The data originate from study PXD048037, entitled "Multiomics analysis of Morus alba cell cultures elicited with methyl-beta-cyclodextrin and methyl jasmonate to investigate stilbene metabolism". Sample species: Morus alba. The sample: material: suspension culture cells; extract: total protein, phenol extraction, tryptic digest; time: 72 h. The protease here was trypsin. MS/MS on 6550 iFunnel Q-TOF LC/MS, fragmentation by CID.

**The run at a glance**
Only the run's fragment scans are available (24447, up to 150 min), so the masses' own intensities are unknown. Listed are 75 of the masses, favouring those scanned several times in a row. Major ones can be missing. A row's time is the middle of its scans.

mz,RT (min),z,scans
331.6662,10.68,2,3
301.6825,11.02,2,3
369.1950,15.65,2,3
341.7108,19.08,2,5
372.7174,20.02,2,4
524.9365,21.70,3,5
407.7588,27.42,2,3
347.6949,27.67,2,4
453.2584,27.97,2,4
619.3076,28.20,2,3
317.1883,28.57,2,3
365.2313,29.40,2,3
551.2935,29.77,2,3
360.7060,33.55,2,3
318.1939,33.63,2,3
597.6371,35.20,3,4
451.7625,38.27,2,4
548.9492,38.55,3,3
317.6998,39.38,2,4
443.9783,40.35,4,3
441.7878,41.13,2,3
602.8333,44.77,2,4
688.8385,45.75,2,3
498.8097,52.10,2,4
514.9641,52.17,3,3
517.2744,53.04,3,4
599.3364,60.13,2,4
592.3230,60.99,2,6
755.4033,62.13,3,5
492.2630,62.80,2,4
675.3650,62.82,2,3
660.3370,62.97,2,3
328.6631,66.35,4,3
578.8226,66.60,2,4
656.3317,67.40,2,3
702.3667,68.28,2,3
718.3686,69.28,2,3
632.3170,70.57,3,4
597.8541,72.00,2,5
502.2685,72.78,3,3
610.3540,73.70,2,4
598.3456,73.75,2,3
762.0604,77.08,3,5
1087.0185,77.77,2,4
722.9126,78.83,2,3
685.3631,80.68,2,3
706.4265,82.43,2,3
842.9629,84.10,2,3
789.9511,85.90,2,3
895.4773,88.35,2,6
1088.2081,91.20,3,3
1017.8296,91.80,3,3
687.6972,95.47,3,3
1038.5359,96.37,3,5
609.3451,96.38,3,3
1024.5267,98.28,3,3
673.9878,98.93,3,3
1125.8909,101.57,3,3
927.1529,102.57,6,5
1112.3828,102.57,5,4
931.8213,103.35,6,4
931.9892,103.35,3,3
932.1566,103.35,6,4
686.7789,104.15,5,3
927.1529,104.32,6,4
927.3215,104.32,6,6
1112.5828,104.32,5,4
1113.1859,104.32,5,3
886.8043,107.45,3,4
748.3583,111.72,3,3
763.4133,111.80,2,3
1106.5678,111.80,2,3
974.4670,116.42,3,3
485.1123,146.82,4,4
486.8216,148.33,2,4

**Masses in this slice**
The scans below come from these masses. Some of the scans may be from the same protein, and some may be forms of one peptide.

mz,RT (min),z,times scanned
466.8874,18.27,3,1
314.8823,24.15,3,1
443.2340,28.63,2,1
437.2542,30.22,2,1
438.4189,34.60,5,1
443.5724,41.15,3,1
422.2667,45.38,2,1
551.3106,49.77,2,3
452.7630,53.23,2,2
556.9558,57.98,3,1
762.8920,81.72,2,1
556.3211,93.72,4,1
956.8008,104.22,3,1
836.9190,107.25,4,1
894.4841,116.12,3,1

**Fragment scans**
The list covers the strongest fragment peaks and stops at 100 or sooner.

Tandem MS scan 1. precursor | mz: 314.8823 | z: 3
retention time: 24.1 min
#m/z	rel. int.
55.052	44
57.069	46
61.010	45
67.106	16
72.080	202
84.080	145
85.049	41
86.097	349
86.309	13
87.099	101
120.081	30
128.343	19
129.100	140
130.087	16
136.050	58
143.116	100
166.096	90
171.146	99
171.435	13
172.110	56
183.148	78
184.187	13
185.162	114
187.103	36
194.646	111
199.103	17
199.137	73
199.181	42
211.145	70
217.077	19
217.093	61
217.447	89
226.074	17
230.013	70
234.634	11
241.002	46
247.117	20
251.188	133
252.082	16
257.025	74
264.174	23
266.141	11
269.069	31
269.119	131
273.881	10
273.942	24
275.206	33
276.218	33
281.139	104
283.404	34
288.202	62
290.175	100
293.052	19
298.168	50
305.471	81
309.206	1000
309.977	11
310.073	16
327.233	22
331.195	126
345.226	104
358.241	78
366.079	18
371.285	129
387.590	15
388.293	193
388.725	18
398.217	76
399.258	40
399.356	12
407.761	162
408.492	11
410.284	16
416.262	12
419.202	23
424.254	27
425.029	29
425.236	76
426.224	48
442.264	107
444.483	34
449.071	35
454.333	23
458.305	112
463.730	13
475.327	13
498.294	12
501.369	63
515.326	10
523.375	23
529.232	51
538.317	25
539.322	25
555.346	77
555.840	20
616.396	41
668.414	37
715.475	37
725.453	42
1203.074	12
Peaks accounted for: {"y2 +KK": 275.206, "y3 +L": 388.293, "y3++": 194.646, "y4 +I": 501.369, "y4++": 251.188, "y5 +D": 616.396, "y6 +V": 715.475, "y6++": 358.241, "b3 +KVV": 327.233, "b4 +D": 442.264, "b5 +I": 555.346, "y1-H2O": 129.100, "y1-NH3": 130.087, "y7-NH3++": 399.258, "b2-NH3": 211.145, "b4-H2O": 424.254, "b4-NH3": 425.236, "b5-NH3": 538.317, "parent-NH3+++": 309.206, "immonium V": 72.080, "immonium K-NH3": 84.080, "immonium L/I": 86.097}
Top hit: KVVDILKK, probability 95%
From: Monothiol glutaredoxin-S17 (L484_014530, W9S710, Morus notabilis)

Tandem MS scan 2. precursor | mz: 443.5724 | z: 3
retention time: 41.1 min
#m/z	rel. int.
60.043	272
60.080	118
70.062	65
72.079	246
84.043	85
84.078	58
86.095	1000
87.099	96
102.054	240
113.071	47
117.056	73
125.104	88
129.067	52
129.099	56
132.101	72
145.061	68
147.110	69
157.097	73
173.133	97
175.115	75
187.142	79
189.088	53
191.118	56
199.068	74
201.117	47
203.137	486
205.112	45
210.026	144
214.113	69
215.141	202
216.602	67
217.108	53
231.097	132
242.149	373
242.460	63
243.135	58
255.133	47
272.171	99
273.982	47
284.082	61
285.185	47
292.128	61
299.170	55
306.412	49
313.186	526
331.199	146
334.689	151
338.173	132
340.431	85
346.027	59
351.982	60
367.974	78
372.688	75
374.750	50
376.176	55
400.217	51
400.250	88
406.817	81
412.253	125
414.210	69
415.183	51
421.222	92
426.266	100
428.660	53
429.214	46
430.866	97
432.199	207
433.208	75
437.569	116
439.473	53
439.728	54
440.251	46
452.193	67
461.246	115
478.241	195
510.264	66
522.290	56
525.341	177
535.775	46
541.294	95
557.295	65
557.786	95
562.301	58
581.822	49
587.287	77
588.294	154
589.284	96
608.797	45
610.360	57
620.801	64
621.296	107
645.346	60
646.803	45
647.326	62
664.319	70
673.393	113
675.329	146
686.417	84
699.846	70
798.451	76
Peaks accounted for: {"y2 +PR": 272.171, "y3 +C(cam)": 432.199, "y3++": 216.602, "y5 +GV": 588.294, "y6 +S": 675.329, "b2 +IQ": 242.149, "b3 +A": 313.186, "b4 +V": 412.253, "b5 +I": 525.341, "b8 +ESG": 798.451, "y3-NH3": 415.183, "y10-NH3++": 535.775, "parent-H2O+++": 437.569, "internal QAV": 299.170, "immonium S": 60.043, "immonium P": 70.062, "immonium V": 72.079, "immonium E-H2O": 84.043, "immonium L/I": 86.095, "immonium E": 102.054, "immonium L/I isotope": 87.099}
Top hit: IQAVIESGVC(cam)PR, probability 99%
From: Importin subunit alpha (L484_006217, W9R5N1, Morus notabilis)

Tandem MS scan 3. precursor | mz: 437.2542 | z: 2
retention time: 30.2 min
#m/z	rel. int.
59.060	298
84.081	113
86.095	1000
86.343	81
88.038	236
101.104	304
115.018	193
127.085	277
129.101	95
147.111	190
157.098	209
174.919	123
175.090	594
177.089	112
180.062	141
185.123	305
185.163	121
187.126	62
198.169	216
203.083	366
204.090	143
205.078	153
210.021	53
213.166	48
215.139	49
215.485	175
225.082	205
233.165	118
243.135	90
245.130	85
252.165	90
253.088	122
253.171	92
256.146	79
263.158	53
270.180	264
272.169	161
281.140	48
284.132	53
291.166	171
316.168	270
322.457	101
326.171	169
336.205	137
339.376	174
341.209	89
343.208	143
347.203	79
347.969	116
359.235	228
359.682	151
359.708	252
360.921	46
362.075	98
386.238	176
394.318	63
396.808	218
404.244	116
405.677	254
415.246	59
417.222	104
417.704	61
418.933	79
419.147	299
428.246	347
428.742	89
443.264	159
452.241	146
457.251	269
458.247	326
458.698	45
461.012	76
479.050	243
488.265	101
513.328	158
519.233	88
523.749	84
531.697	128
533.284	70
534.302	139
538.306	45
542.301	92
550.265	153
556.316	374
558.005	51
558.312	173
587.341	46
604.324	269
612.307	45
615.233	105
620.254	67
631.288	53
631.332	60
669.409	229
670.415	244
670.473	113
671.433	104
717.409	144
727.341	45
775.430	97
Peaks accounted for: nothing assigned
Top hit: no peptide assigned

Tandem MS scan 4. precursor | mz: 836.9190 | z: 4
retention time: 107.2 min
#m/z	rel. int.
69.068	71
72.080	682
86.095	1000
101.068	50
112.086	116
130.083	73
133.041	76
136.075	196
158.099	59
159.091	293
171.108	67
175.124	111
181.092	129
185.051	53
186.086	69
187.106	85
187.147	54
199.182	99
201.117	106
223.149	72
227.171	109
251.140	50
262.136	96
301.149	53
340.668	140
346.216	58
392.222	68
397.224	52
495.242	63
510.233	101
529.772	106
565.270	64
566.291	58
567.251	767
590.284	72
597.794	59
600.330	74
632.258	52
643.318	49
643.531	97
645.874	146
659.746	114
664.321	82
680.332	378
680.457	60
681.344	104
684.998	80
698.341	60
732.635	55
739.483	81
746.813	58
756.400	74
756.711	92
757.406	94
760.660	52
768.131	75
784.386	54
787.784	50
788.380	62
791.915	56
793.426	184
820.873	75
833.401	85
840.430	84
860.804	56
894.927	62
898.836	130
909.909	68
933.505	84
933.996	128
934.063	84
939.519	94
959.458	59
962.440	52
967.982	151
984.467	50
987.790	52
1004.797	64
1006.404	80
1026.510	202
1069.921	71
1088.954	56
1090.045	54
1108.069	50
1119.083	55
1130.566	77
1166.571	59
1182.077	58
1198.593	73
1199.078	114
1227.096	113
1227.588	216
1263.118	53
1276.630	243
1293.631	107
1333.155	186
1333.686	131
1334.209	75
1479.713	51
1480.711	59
Peaks accounted for: {"y4": 510.233, "y5 +G": 567.251, "y6 +L": 680.332, "y6++": 340.668, "y7 +I": 793.426, "y11": 1166.571, "y15++": 840.430, "y17++ +WW": 1026.510, "y18++ +Y": 1108.069, "b6": 643.318, "b7 +L": 756.400, "b10 +C(cam)TL": 1130.566, "b11 +Y": 1293.631, "b12 +W": 1479.713, "b13++ +W": 833.401, "b15++ +LR": 967.982, "b17++ +PF": 1090.045, "b19++ +GC(cam)": 1198.593, "b20++ +G": 1227.096, "b21++ +V": 1276.630, "b22++ +I": 1333.155, "b15-NH3++": 959.458, "immonium V": 72.080, "immonium L/I": 86.095, "immonium R-NH3": 112.086, "immonium Y": 136.075, "immonium W": 159.091, "b20++ isotope": 1227.588, "b12 isotope": 1480.711}
Top hit: VGSYVHLC(cam)TLYWWLRPFGC(cam)GVILGGYDR, probability 99%
From: Proteasome subunit alpha type (L484_013680, W9QQK4, Morus notabilis)

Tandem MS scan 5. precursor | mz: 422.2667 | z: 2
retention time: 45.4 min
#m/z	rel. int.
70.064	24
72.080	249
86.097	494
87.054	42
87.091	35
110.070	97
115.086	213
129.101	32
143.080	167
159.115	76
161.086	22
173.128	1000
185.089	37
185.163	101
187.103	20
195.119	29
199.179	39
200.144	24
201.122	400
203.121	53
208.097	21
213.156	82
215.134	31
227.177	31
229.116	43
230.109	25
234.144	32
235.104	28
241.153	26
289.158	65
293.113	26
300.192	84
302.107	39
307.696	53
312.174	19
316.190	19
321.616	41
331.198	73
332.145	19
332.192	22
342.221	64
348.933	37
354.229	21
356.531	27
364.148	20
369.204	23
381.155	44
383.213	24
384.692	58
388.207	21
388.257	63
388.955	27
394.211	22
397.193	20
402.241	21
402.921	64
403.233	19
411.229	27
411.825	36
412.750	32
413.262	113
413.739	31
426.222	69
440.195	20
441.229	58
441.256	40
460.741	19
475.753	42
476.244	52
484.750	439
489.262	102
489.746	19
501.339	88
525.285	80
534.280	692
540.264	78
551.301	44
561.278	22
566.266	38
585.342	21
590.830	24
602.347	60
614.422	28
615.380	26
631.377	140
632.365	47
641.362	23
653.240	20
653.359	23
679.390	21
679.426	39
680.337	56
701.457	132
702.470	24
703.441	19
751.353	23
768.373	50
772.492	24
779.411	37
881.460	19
Peaks accounted for: {"y3 +QIK": 388.257, "y4 +L": 501.339, "y5 +L": 614.422, "y6 +S": 701.457, "y7 +A": 772.492, "b2 +AA": 143.080, "b3 +S": 230.109, "y1-H2O": 129.101, "y6-H2O++": 342.221, "b7-H2O": 679.426, "a2": 115.086, "parent-H2O++": 413.262, "immonium L/I": 86.097}
Top hit: AASLLQIK, probability 95%
From: protein disulfide-isomerase (L484_026206, W9R659, Morus notabilis)
Likely interfering peptide: SLVSLDLNHNR, 3+, precursor 423.23. Ions: b2 201.122, b3 300.192, y3 426.222, y4 540.264, y6 768.373, y7 881.460

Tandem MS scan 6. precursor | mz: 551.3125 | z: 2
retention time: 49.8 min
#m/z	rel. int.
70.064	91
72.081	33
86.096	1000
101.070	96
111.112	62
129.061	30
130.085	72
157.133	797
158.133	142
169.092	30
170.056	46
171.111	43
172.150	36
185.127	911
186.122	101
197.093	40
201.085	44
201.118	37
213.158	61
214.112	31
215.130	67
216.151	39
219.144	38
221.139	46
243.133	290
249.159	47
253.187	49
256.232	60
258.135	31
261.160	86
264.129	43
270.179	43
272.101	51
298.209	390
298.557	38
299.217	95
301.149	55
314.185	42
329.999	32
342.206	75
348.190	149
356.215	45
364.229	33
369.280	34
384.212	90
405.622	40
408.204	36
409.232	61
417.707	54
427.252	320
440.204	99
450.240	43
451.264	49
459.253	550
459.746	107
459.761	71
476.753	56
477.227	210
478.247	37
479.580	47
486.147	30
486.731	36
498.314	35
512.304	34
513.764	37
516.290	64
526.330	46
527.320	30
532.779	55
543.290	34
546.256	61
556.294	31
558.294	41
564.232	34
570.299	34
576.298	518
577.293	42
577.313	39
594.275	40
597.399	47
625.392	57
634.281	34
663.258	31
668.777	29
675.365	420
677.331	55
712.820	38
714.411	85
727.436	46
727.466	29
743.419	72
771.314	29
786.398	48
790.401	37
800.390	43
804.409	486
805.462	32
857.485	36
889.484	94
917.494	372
Peaks accounted for: {"y2 +NK": 261.160, "y4 +SE": 477.227, "y5 +V": 576.298, "y6 +V": 675.365, "y7 +E": 804.409, "y8 +L": 917.494, "y8++": 459.253, "b2 +AL": 185.127, "b3 +L": 298.209, "b4 +E": 427.252, "b5 +V": 526.330, "b6 +V": 625.392, "y1-NH3": 130.085, "y5-H2O": 558.294, "y7-H2O": 786.398, "y8-H2O++": 450.240, "a2": 157.133, "a6": 597.399, "internal LE": 243.133, "internal LLE": 356.215, "immonium V": 72.081, "immonium L/I": 86.096}
Top hit: ALLEVVSENK, probability 75%

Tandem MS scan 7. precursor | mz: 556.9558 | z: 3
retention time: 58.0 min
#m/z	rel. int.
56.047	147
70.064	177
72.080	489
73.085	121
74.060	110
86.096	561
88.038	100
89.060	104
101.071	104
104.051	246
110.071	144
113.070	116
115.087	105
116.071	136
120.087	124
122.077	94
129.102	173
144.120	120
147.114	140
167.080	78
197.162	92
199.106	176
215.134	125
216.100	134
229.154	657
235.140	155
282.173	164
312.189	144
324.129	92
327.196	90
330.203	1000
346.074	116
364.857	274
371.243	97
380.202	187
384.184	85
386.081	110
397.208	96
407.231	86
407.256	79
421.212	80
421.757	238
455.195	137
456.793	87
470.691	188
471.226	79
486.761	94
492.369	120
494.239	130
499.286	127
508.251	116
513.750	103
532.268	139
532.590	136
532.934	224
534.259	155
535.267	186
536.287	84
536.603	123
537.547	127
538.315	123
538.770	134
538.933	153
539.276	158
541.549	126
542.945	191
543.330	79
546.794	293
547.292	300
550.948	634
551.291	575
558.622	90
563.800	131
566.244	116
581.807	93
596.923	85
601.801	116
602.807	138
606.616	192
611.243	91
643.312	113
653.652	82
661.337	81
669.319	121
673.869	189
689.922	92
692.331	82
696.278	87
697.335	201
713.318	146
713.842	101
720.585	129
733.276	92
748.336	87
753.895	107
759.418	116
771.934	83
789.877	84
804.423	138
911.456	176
Peaks accounted for: nothing assigned
Top hit: no reliable match

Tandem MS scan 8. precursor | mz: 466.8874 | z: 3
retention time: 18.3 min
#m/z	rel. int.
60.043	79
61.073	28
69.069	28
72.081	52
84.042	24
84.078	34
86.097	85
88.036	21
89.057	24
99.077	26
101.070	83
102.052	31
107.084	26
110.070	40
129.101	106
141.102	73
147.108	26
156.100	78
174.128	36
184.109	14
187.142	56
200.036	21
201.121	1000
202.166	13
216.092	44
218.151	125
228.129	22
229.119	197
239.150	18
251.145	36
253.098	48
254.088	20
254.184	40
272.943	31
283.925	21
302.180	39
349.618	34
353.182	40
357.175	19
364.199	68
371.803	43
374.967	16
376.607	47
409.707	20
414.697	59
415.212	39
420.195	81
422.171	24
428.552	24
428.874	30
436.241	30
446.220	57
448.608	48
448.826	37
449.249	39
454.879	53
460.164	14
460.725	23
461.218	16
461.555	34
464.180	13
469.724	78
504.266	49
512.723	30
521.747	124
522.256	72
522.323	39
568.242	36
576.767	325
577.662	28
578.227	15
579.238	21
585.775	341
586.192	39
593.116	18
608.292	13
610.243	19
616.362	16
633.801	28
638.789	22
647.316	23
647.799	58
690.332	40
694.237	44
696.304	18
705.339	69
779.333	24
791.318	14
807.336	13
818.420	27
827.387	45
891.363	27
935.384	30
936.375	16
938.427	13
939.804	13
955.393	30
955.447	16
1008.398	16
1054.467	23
Peaks accounted for: {"y2 +AK": 218.151, "y6": 690.332, "y7 +H": 827.387, "y8 +Q": 955.447, "y9++ +S": 521.747, "y10++ +Q": 585.775, "b2 +DI": 229.119, "b3 +Q": 357.175, "y1-H2O": 129.101, "y8-NH3": 938.427, "y10-H2O++": 576.767, "y11-NH3++": 633.801, "b7-NH3": 807.336, "a2": 201.121, "parent-NH3+++": 461.218, "immonium L/I": 86.097, "immonium Q": 101.070, "immonium H": 110.070}
Top hit: DIQSQHDDLEAK, probability 99%
From: DNA repair protein recA-3-like protein (L484_027294, W9QJR4, Morus notabilis)

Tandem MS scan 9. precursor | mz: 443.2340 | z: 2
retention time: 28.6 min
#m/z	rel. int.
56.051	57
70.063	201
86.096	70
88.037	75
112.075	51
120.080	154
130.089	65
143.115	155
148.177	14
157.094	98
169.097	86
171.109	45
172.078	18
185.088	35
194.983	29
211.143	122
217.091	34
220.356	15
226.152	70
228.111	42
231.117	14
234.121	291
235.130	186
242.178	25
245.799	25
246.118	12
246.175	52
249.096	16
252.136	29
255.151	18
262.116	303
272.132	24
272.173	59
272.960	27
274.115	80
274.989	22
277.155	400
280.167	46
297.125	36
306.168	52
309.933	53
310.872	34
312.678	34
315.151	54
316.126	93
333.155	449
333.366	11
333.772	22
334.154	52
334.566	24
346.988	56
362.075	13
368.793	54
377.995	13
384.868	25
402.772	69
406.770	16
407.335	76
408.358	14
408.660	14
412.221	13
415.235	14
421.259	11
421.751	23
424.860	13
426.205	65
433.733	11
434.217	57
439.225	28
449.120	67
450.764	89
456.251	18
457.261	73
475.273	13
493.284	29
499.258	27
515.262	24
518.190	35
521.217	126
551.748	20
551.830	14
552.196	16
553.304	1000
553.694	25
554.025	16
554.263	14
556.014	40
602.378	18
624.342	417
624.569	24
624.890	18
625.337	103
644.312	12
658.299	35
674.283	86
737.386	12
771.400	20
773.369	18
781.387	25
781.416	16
Peaks accounted for: {"y2 +PR": 272.173, "y4 +PS": 456.251, "y5 +P": 553.304, "y5++": 277.155, "y6 +A": 624.342, "y6++": 312.678, "y7 +F": 771.400, "b2 +NF": 262.116, "b3 +A": 333.155, "y4-NH3": 439.225, "b3-NH3": 316.126, "a2": 234.121, "parent-H2O++": 434.217, "internal AP": 169.097, "immonium P": 70.063, "immonium F": 120.080}
Top hit: NFAPPSPR, probability 98%
From: MORF/ORRM1/DAG-like MORF domain-containing protein (L484_003751, W9ST80, Morus notabilis)

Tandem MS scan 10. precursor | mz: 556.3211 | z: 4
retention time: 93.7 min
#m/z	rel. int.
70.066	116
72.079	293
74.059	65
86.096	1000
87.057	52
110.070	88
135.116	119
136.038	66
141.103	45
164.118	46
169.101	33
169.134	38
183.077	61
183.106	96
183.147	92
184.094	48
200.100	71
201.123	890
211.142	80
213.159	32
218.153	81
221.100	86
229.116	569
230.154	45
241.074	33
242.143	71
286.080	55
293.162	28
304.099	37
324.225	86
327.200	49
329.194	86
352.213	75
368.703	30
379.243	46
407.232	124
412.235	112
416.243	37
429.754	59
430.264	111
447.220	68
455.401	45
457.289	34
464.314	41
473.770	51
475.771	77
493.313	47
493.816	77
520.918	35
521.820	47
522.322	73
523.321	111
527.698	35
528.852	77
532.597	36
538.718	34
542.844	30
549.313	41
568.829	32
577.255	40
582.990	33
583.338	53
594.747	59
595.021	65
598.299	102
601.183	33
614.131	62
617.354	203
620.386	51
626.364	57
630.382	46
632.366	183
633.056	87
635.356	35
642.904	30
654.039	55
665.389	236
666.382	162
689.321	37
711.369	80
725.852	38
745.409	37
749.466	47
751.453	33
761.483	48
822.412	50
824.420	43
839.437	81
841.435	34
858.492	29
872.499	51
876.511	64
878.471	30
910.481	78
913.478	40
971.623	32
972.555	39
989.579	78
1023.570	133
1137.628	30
Peaks accounted for: {"y1++ +K": 74.059, "y2 +A": 218.153, "y5 +NEH": 598.299, "y5+++": 200.100, "y6 +L": 711.369, "y7 +Q": 839.437, "y8 +A": 910.481, "y9 +L": 1023.570, "y10++ +L": 568.829, "y11++ +P": 617.354, "y18+++": 632.366, "y19+++ +V": 665.389, "b2 +DL": 229.116, "b6": 635.356, "b9 +GAL": 876.511, "b10 +I": 989.579, "y7-NH3": 822.412, "y8-NH3++": 447.220, "b8-H2O": 745.409, "b9-H2O": 858.492, "a2": 201.123, "internal LV": 213.159, "immonium P": 70.066, "immonium V": 72.079, "immonium L/I": 86.096, "immonium N": 87.057, "immonium H": 110.070}
Top hit: DLVLGHGALIPLLAQLNEHAK, probability 99%
From: a variant or close relative of Importin subunit alpha (L484_006217, W9R5N1, Morus notabilis)

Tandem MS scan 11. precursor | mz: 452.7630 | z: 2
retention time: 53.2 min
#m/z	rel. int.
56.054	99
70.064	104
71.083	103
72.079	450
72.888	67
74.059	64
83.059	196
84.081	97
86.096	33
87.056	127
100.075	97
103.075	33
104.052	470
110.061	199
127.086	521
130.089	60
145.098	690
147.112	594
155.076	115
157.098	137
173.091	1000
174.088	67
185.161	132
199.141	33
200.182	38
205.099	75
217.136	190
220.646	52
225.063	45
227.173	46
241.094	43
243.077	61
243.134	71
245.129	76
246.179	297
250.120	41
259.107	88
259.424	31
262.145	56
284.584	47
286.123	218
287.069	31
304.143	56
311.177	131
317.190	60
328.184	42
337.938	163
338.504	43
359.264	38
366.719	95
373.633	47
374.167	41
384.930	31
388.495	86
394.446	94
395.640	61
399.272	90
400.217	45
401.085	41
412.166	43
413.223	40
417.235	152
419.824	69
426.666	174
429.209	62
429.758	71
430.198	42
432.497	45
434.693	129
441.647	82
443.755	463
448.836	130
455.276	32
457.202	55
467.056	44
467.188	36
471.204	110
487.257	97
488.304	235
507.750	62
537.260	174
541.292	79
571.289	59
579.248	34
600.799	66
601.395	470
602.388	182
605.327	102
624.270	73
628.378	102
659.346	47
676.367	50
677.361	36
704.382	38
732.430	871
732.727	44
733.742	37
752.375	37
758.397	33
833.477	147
Peaks accounted for: {"y1 +K": 147.112, "y2 +V": 246.179, "y3 +L": 359.264, "y4 +E": 488.304, "y5 +L": 601.395, "y6 +M": 732.430, "y6++": 366.719, "y7 +T": 833.477, "b2 +AT": 173.091, "b6": 659.346, "b7 +V": 758.397, "y1-NH3": 130.089, "b3-H2O": 286.123, "a2": 145.098, "parent-H2O++": 443.755, "internal ML-CO": 217.136, "internal LE": 243.134, "internal ML": 245.129, "internal MLEL": 487.257, "immonium V": 72.079, "immonium T": 74.059, "immonium K-NH3": 84.081, "immonium L/I": 86.096, "immonium M": 104.052}
Top hit: ATMLELVK, probability 99%
From: T-complex protein 1 subunit gamma (L484_020407, W9RFH2, Morus notabilis)

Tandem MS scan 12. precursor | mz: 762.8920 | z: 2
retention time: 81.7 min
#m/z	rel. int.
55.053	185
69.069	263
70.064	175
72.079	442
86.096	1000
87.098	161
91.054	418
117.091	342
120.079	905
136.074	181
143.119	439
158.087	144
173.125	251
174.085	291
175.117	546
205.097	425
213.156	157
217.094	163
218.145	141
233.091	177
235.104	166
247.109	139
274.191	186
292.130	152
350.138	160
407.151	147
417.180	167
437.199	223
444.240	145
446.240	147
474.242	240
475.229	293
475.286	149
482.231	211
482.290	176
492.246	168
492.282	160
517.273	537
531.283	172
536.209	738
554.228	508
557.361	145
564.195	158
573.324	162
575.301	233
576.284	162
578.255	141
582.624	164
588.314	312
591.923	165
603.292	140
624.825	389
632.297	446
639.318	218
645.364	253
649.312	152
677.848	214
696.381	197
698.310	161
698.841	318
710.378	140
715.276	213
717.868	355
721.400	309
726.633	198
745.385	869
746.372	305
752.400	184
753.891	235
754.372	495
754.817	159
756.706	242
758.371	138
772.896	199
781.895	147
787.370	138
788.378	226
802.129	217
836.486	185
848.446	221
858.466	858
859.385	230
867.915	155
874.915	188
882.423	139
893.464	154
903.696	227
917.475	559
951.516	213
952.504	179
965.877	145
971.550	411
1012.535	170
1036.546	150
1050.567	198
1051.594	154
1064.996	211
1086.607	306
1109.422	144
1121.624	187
Peaks accounted for: {"y1 +R": 175.117, "y2 +V": 274.191, "y4 +NE": 517.273, "y5 +D": 632.297, "y6 +L": 745.385, "y7 +L": 858.466, "y8 +I": 971.550, "b2 +FG": 205.097, "b3 +S": 292.130, "b5 +FD": 554.228, "b8 +ILL": 893.464, "b5-H2O": 536.209, "parent-H2O++": 753.891, "parent-NH3++": 754.372, "immonium V": 72.079, "immonium L/I": 86.096, "immonium F": 120.079, "immonium L/I isotope": 87.098}
Top hit: FGSFDILLDNEVR, probability 99%
From: Monothiol glutaredoxin-S17 (L484_014530, W9S710, Morus notabilis)

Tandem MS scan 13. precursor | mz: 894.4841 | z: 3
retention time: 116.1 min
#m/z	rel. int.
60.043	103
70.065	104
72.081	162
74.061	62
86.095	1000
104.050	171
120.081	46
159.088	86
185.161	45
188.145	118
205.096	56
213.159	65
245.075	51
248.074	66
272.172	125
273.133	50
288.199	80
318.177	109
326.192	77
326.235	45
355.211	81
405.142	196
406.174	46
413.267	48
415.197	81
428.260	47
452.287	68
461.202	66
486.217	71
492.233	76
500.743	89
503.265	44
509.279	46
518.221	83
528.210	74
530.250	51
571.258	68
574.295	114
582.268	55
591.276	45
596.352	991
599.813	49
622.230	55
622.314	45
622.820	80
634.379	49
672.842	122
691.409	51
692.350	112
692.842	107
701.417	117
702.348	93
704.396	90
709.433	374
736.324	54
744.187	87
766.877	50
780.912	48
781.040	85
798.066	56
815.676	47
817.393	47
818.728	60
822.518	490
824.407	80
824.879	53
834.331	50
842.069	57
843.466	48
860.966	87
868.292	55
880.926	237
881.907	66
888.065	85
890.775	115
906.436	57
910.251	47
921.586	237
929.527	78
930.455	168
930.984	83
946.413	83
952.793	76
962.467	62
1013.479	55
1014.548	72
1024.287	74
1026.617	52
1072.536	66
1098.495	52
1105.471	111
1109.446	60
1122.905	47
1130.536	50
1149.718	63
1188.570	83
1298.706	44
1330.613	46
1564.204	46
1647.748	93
Peaks accounted for: {"y2 +PR": 272.172, "y4 +GV": 428.260, "y6 +PA": 596.352, "y7 +I": 709.433, "y8 +I": 822.518, "y9 +V": 921.586, "y11 +DL": 1149.718, "b2 +GF": 205.096, "b3 +L": 318.177, "b5 +GQ": 503.265, "b6 +A": 574.295, "b7 +Q": 702.348, "b11": 1130.536, "b16": 1647.748, "y17-NH3++": 860.966, "internal LV": 213.159, "internal ED": 245.075, "internal TGMD": 405.142, "internal QLED": 486.217, "immonium P": 70.065, "immonium V": 72.081, "immonium T": 74.061, "immonium L/I": 86.095, "immonium F": 120.081}
Top hit: GFLGQAQLEDALTGMDLVIIPAGVPR, probability 99%
From: Malate dehydrogenase (L484_016089, W9RYI8, Morus notabilis)

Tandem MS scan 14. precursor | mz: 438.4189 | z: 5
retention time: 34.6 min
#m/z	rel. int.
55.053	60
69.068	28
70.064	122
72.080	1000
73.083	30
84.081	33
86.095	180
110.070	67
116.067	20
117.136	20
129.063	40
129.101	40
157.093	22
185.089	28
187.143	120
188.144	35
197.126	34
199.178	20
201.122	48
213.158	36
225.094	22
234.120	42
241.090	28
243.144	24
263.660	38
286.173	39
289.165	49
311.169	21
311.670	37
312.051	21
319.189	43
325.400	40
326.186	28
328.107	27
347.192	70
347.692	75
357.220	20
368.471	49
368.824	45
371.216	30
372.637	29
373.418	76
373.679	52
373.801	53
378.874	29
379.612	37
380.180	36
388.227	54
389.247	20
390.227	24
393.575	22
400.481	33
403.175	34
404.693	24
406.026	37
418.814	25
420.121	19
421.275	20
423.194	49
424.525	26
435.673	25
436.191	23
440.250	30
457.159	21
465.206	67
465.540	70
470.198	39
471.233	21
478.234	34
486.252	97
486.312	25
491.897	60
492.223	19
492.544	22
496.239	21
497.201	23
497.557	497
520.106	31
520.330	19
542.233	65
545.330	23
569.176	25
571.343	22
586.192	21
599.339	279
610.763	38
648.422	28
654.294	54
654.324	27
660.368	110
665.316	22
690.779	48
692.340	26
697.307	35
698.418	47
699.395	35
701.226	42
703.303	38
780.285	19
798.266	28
Peaks accounted for: {"y2 +NR": 289.165, "y3 +V": 388.227, "y5++ +PH": 311.670, "y6++ +A": 347.192, "y11+++": 436.191, "y12++ +S": 697.307, "y12+++": 465.206, "y13+++ +P": 497.557, "b4": 486.252, "b5 +I": 599.339, "b6 +V": 698.418, "a5": 571.343, "internal IV": 213.158, "immonium P": 70.064, "immonium V": 72.080, "immonium K-NH3": 84.081, "immonium L/I": 86.095, "immonium H": 110.070, "immonium V isotope": 73.083, "y12+++ isotope": 465.540}
Top hit: KLEDIVPSSHNC(cam)DAPHVNR, probability 75%

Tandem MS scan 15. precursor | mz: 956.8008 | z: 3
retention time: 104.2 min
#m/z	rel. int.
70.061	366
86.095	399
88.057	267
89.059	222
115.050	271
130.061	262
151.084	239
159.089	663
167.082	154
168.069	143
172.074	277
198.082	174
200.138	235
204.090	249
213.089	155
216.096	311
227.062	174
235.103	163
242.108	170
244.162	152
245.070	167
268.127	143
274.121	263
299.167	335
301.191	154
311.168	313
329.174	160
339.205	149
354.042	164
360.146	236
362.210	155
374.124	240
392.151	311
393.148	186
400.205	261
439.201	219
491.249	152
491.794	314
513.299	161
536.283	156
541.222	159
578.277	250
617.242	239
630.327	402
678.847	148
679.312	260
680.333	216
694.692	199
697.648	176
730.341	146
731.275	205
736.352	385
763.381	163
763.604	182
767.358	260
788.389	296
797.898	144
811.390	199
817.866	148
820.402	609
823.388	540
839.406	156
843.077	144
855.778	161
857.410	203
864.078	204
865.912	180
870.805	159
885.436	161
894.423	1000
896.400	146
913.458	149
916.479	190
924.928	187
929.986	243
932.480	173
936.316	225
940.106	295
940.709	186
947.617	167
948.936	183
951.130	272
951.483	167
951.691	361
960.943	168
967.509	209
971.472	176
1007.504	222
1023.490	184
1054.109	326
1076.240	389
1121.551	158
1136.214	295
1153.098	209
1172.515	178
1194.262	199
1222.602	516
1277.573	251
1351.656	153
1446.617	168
Peaks accounted for: {"y3 +NTK": 362.210, "y4 +E": 491.249, "y5 +S": 578.277, "y7 +GT": 736.352, "y8 +S": 823.388, "y9 +A": 894.423, "y10 +I": 1007.504, "y11 +N": 1121.551, "y12 +T": 1222.602, "y18++": 932.480, "b3 +EDF": 392.151, "b6 +PQL": 730.341, "y9-NH3++": 439.201, "y15-NH3++": 788.389, "b2-H2O": 227.062, "parent-NH3+++": 951.130, "internal PQL": 339.205, "immonium L/I": 86.095, "immonium W": 159.089}
Top hit: EDFPQLQFEAAWALTNIASGTSENTK, probability 90%
From: Importin subunit alpha (L484_006217, W9R5N1, Morus notabilis)

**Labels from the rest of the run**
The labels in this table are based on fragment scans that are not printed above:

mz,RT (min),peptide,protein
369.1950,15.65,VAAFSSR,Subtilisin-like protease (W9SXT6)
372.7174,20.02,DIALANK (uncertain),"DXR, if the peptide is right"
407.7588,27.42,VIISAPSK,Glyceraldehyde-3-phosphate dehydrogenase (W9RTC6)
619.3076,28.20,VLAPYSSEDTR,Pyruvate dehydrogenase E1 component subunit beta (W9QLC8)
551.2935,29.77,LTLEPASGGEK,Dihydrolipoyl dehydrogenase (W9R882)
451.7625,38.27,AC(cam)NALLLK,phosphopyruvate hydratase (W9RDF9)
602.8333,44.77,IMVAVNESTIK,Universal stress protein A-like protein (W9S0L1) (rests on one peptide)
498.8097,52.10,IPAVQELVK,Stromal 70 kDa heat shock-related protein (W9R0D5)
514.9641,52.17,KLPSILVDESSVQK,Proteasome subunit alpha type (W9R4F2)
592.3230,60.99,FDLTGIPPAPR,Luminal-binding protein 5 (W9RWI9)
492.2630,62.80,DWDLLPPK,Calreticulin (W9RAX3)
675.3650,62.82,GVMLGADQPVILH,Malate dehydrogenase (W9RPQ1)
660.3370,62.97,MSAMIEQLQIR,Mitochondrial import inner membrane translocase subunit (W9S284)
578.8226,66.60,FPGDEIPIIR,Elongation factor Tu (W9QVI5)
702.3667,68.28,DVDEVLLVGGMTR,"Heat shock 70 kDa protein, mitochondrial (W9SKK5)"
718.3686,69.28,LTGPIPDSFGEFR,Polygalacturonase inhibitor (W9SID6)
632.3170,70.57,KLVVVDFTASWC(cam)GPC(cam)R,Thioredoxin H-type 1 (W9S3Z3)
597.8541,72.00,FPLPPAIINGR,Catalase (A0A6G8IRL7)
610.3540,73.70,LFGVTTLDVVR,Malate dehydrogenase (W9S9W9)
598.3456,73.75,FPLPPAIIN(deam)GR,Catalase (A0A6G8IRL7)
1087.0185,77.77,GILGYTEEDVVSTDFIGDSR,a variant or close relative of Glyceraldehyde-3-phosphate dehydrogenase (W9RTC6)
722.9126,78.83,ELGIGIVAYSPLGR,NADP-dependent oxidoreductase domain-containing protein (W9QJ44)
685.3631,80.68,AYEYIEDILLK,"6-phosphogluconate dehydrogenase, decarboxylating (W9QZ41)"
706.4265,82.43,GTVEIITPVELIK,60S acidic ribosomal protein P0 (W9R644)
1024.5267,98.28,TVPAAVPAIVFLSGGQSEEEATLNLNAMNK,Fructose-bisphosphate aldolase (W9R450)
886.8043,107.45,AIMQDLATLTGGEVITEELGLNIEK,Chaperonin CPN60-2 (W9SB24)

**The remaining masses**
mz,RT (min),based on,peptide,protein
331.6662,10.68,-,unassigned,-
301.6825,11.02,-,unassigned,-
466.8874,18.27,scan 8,DIQSQHDDLEAK,DNA repair protein recA-3-like protein (W9QJR4)
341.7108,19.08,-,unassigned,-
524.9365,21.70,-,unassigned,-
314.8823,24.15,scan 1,KVVDILKK,Monothiol glutaredoxin-S17 (W9S710)
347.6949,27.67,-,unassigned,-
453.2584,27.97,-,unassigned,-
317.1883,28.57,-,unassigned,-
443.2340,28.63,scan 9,NFAPPSPR,MORF/ORRM1/DAG-like MORF domain-containing protein (W9ST80)
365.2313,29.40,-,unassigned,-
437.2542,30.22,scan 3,unassigned,-
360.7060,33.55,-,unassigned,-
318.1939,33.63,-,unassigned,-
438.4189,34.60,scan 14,KLEDIVPSSHNC(cam)DAPHVNR (uncertain),-
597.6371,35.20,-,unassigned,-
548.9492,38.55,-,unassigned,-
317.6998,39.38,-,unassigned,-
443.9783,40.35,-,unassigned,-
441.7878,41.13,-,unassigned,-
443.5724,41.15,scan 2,IQAVIESGVC(cam)PR,Importin subunit alpha (W9R5N1)
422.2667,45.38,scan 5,AASLLQIK,protein disulfide-isomerase (W9R659)
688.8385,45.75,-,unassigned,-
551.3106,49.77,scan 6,ALLEVVSENK (uncertain),-
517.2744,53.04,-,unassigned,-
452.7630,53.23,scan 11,ATMLELVK,T-complex protein 1 subunit gamma (W9RFH2)
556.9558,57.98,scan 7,unassigned,-
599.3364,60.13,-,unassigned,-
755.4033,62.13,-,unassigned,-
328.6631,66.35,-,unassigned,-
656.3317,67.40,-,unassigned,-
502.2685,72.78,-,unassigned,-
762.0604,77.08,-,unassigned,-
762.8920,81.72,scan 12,FGSFDILLDNEVR,Monothiol glutaredoxin-S17 (W9S710)
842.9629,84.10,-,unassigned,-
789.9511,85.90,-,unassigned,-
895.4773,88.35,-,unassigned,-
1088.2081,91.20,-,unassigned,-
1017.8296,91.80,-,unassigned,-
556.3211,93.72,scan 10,DLVLGHGALIPLLAQLNEHAK,a variant or close relative of Importin subunit alpha (W9R5N1)
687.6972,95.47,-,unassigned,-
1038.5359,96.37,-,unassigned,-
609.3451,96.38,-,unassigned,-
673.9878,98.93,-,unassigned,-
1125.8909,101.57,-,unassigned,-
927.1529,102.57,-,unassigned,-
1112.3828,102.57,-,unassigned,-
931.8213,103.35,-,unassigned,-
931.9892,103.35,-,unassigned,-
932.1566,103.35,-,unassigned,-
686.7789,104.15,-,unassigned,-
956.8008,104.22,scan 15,EDFPQLQFEAAWALTNIASGTSENTK,Importin subunit alpha (W9R5N1)
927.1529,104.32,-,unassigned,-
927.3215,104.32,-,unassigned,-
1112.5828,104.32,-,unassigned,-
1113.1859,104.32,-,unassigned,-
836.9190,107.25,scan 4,VGSYVHLC(cam)TLYWWLRPFGC(cam)GVILGGYDR,Proteasome subunit alpha type (W9QQK4)
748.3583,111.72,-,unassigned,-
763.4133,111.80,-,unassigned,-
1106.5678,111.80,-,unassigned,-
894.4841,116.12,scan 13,GFLGQAQLEDALTGMDLVIIPAGVPR,Malate dehydrogenase (W9RYI8)
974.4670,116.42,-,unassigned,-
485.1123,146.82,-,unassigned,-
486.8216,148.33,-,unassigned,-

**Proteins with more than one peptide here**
- Scans 1 and 12: 2 peptides of Monothiol glutaredoxin-S17 (L484_014530, W9S710, Morus notabilis). These scans cover residues 187-194 and 199-211 of its 494 residues.
- Scans 2, 10 and 15: 3 peptides of Importin subunit alpha (L484_006217, W9R5N1, Morus notabilis) or of its close relatives.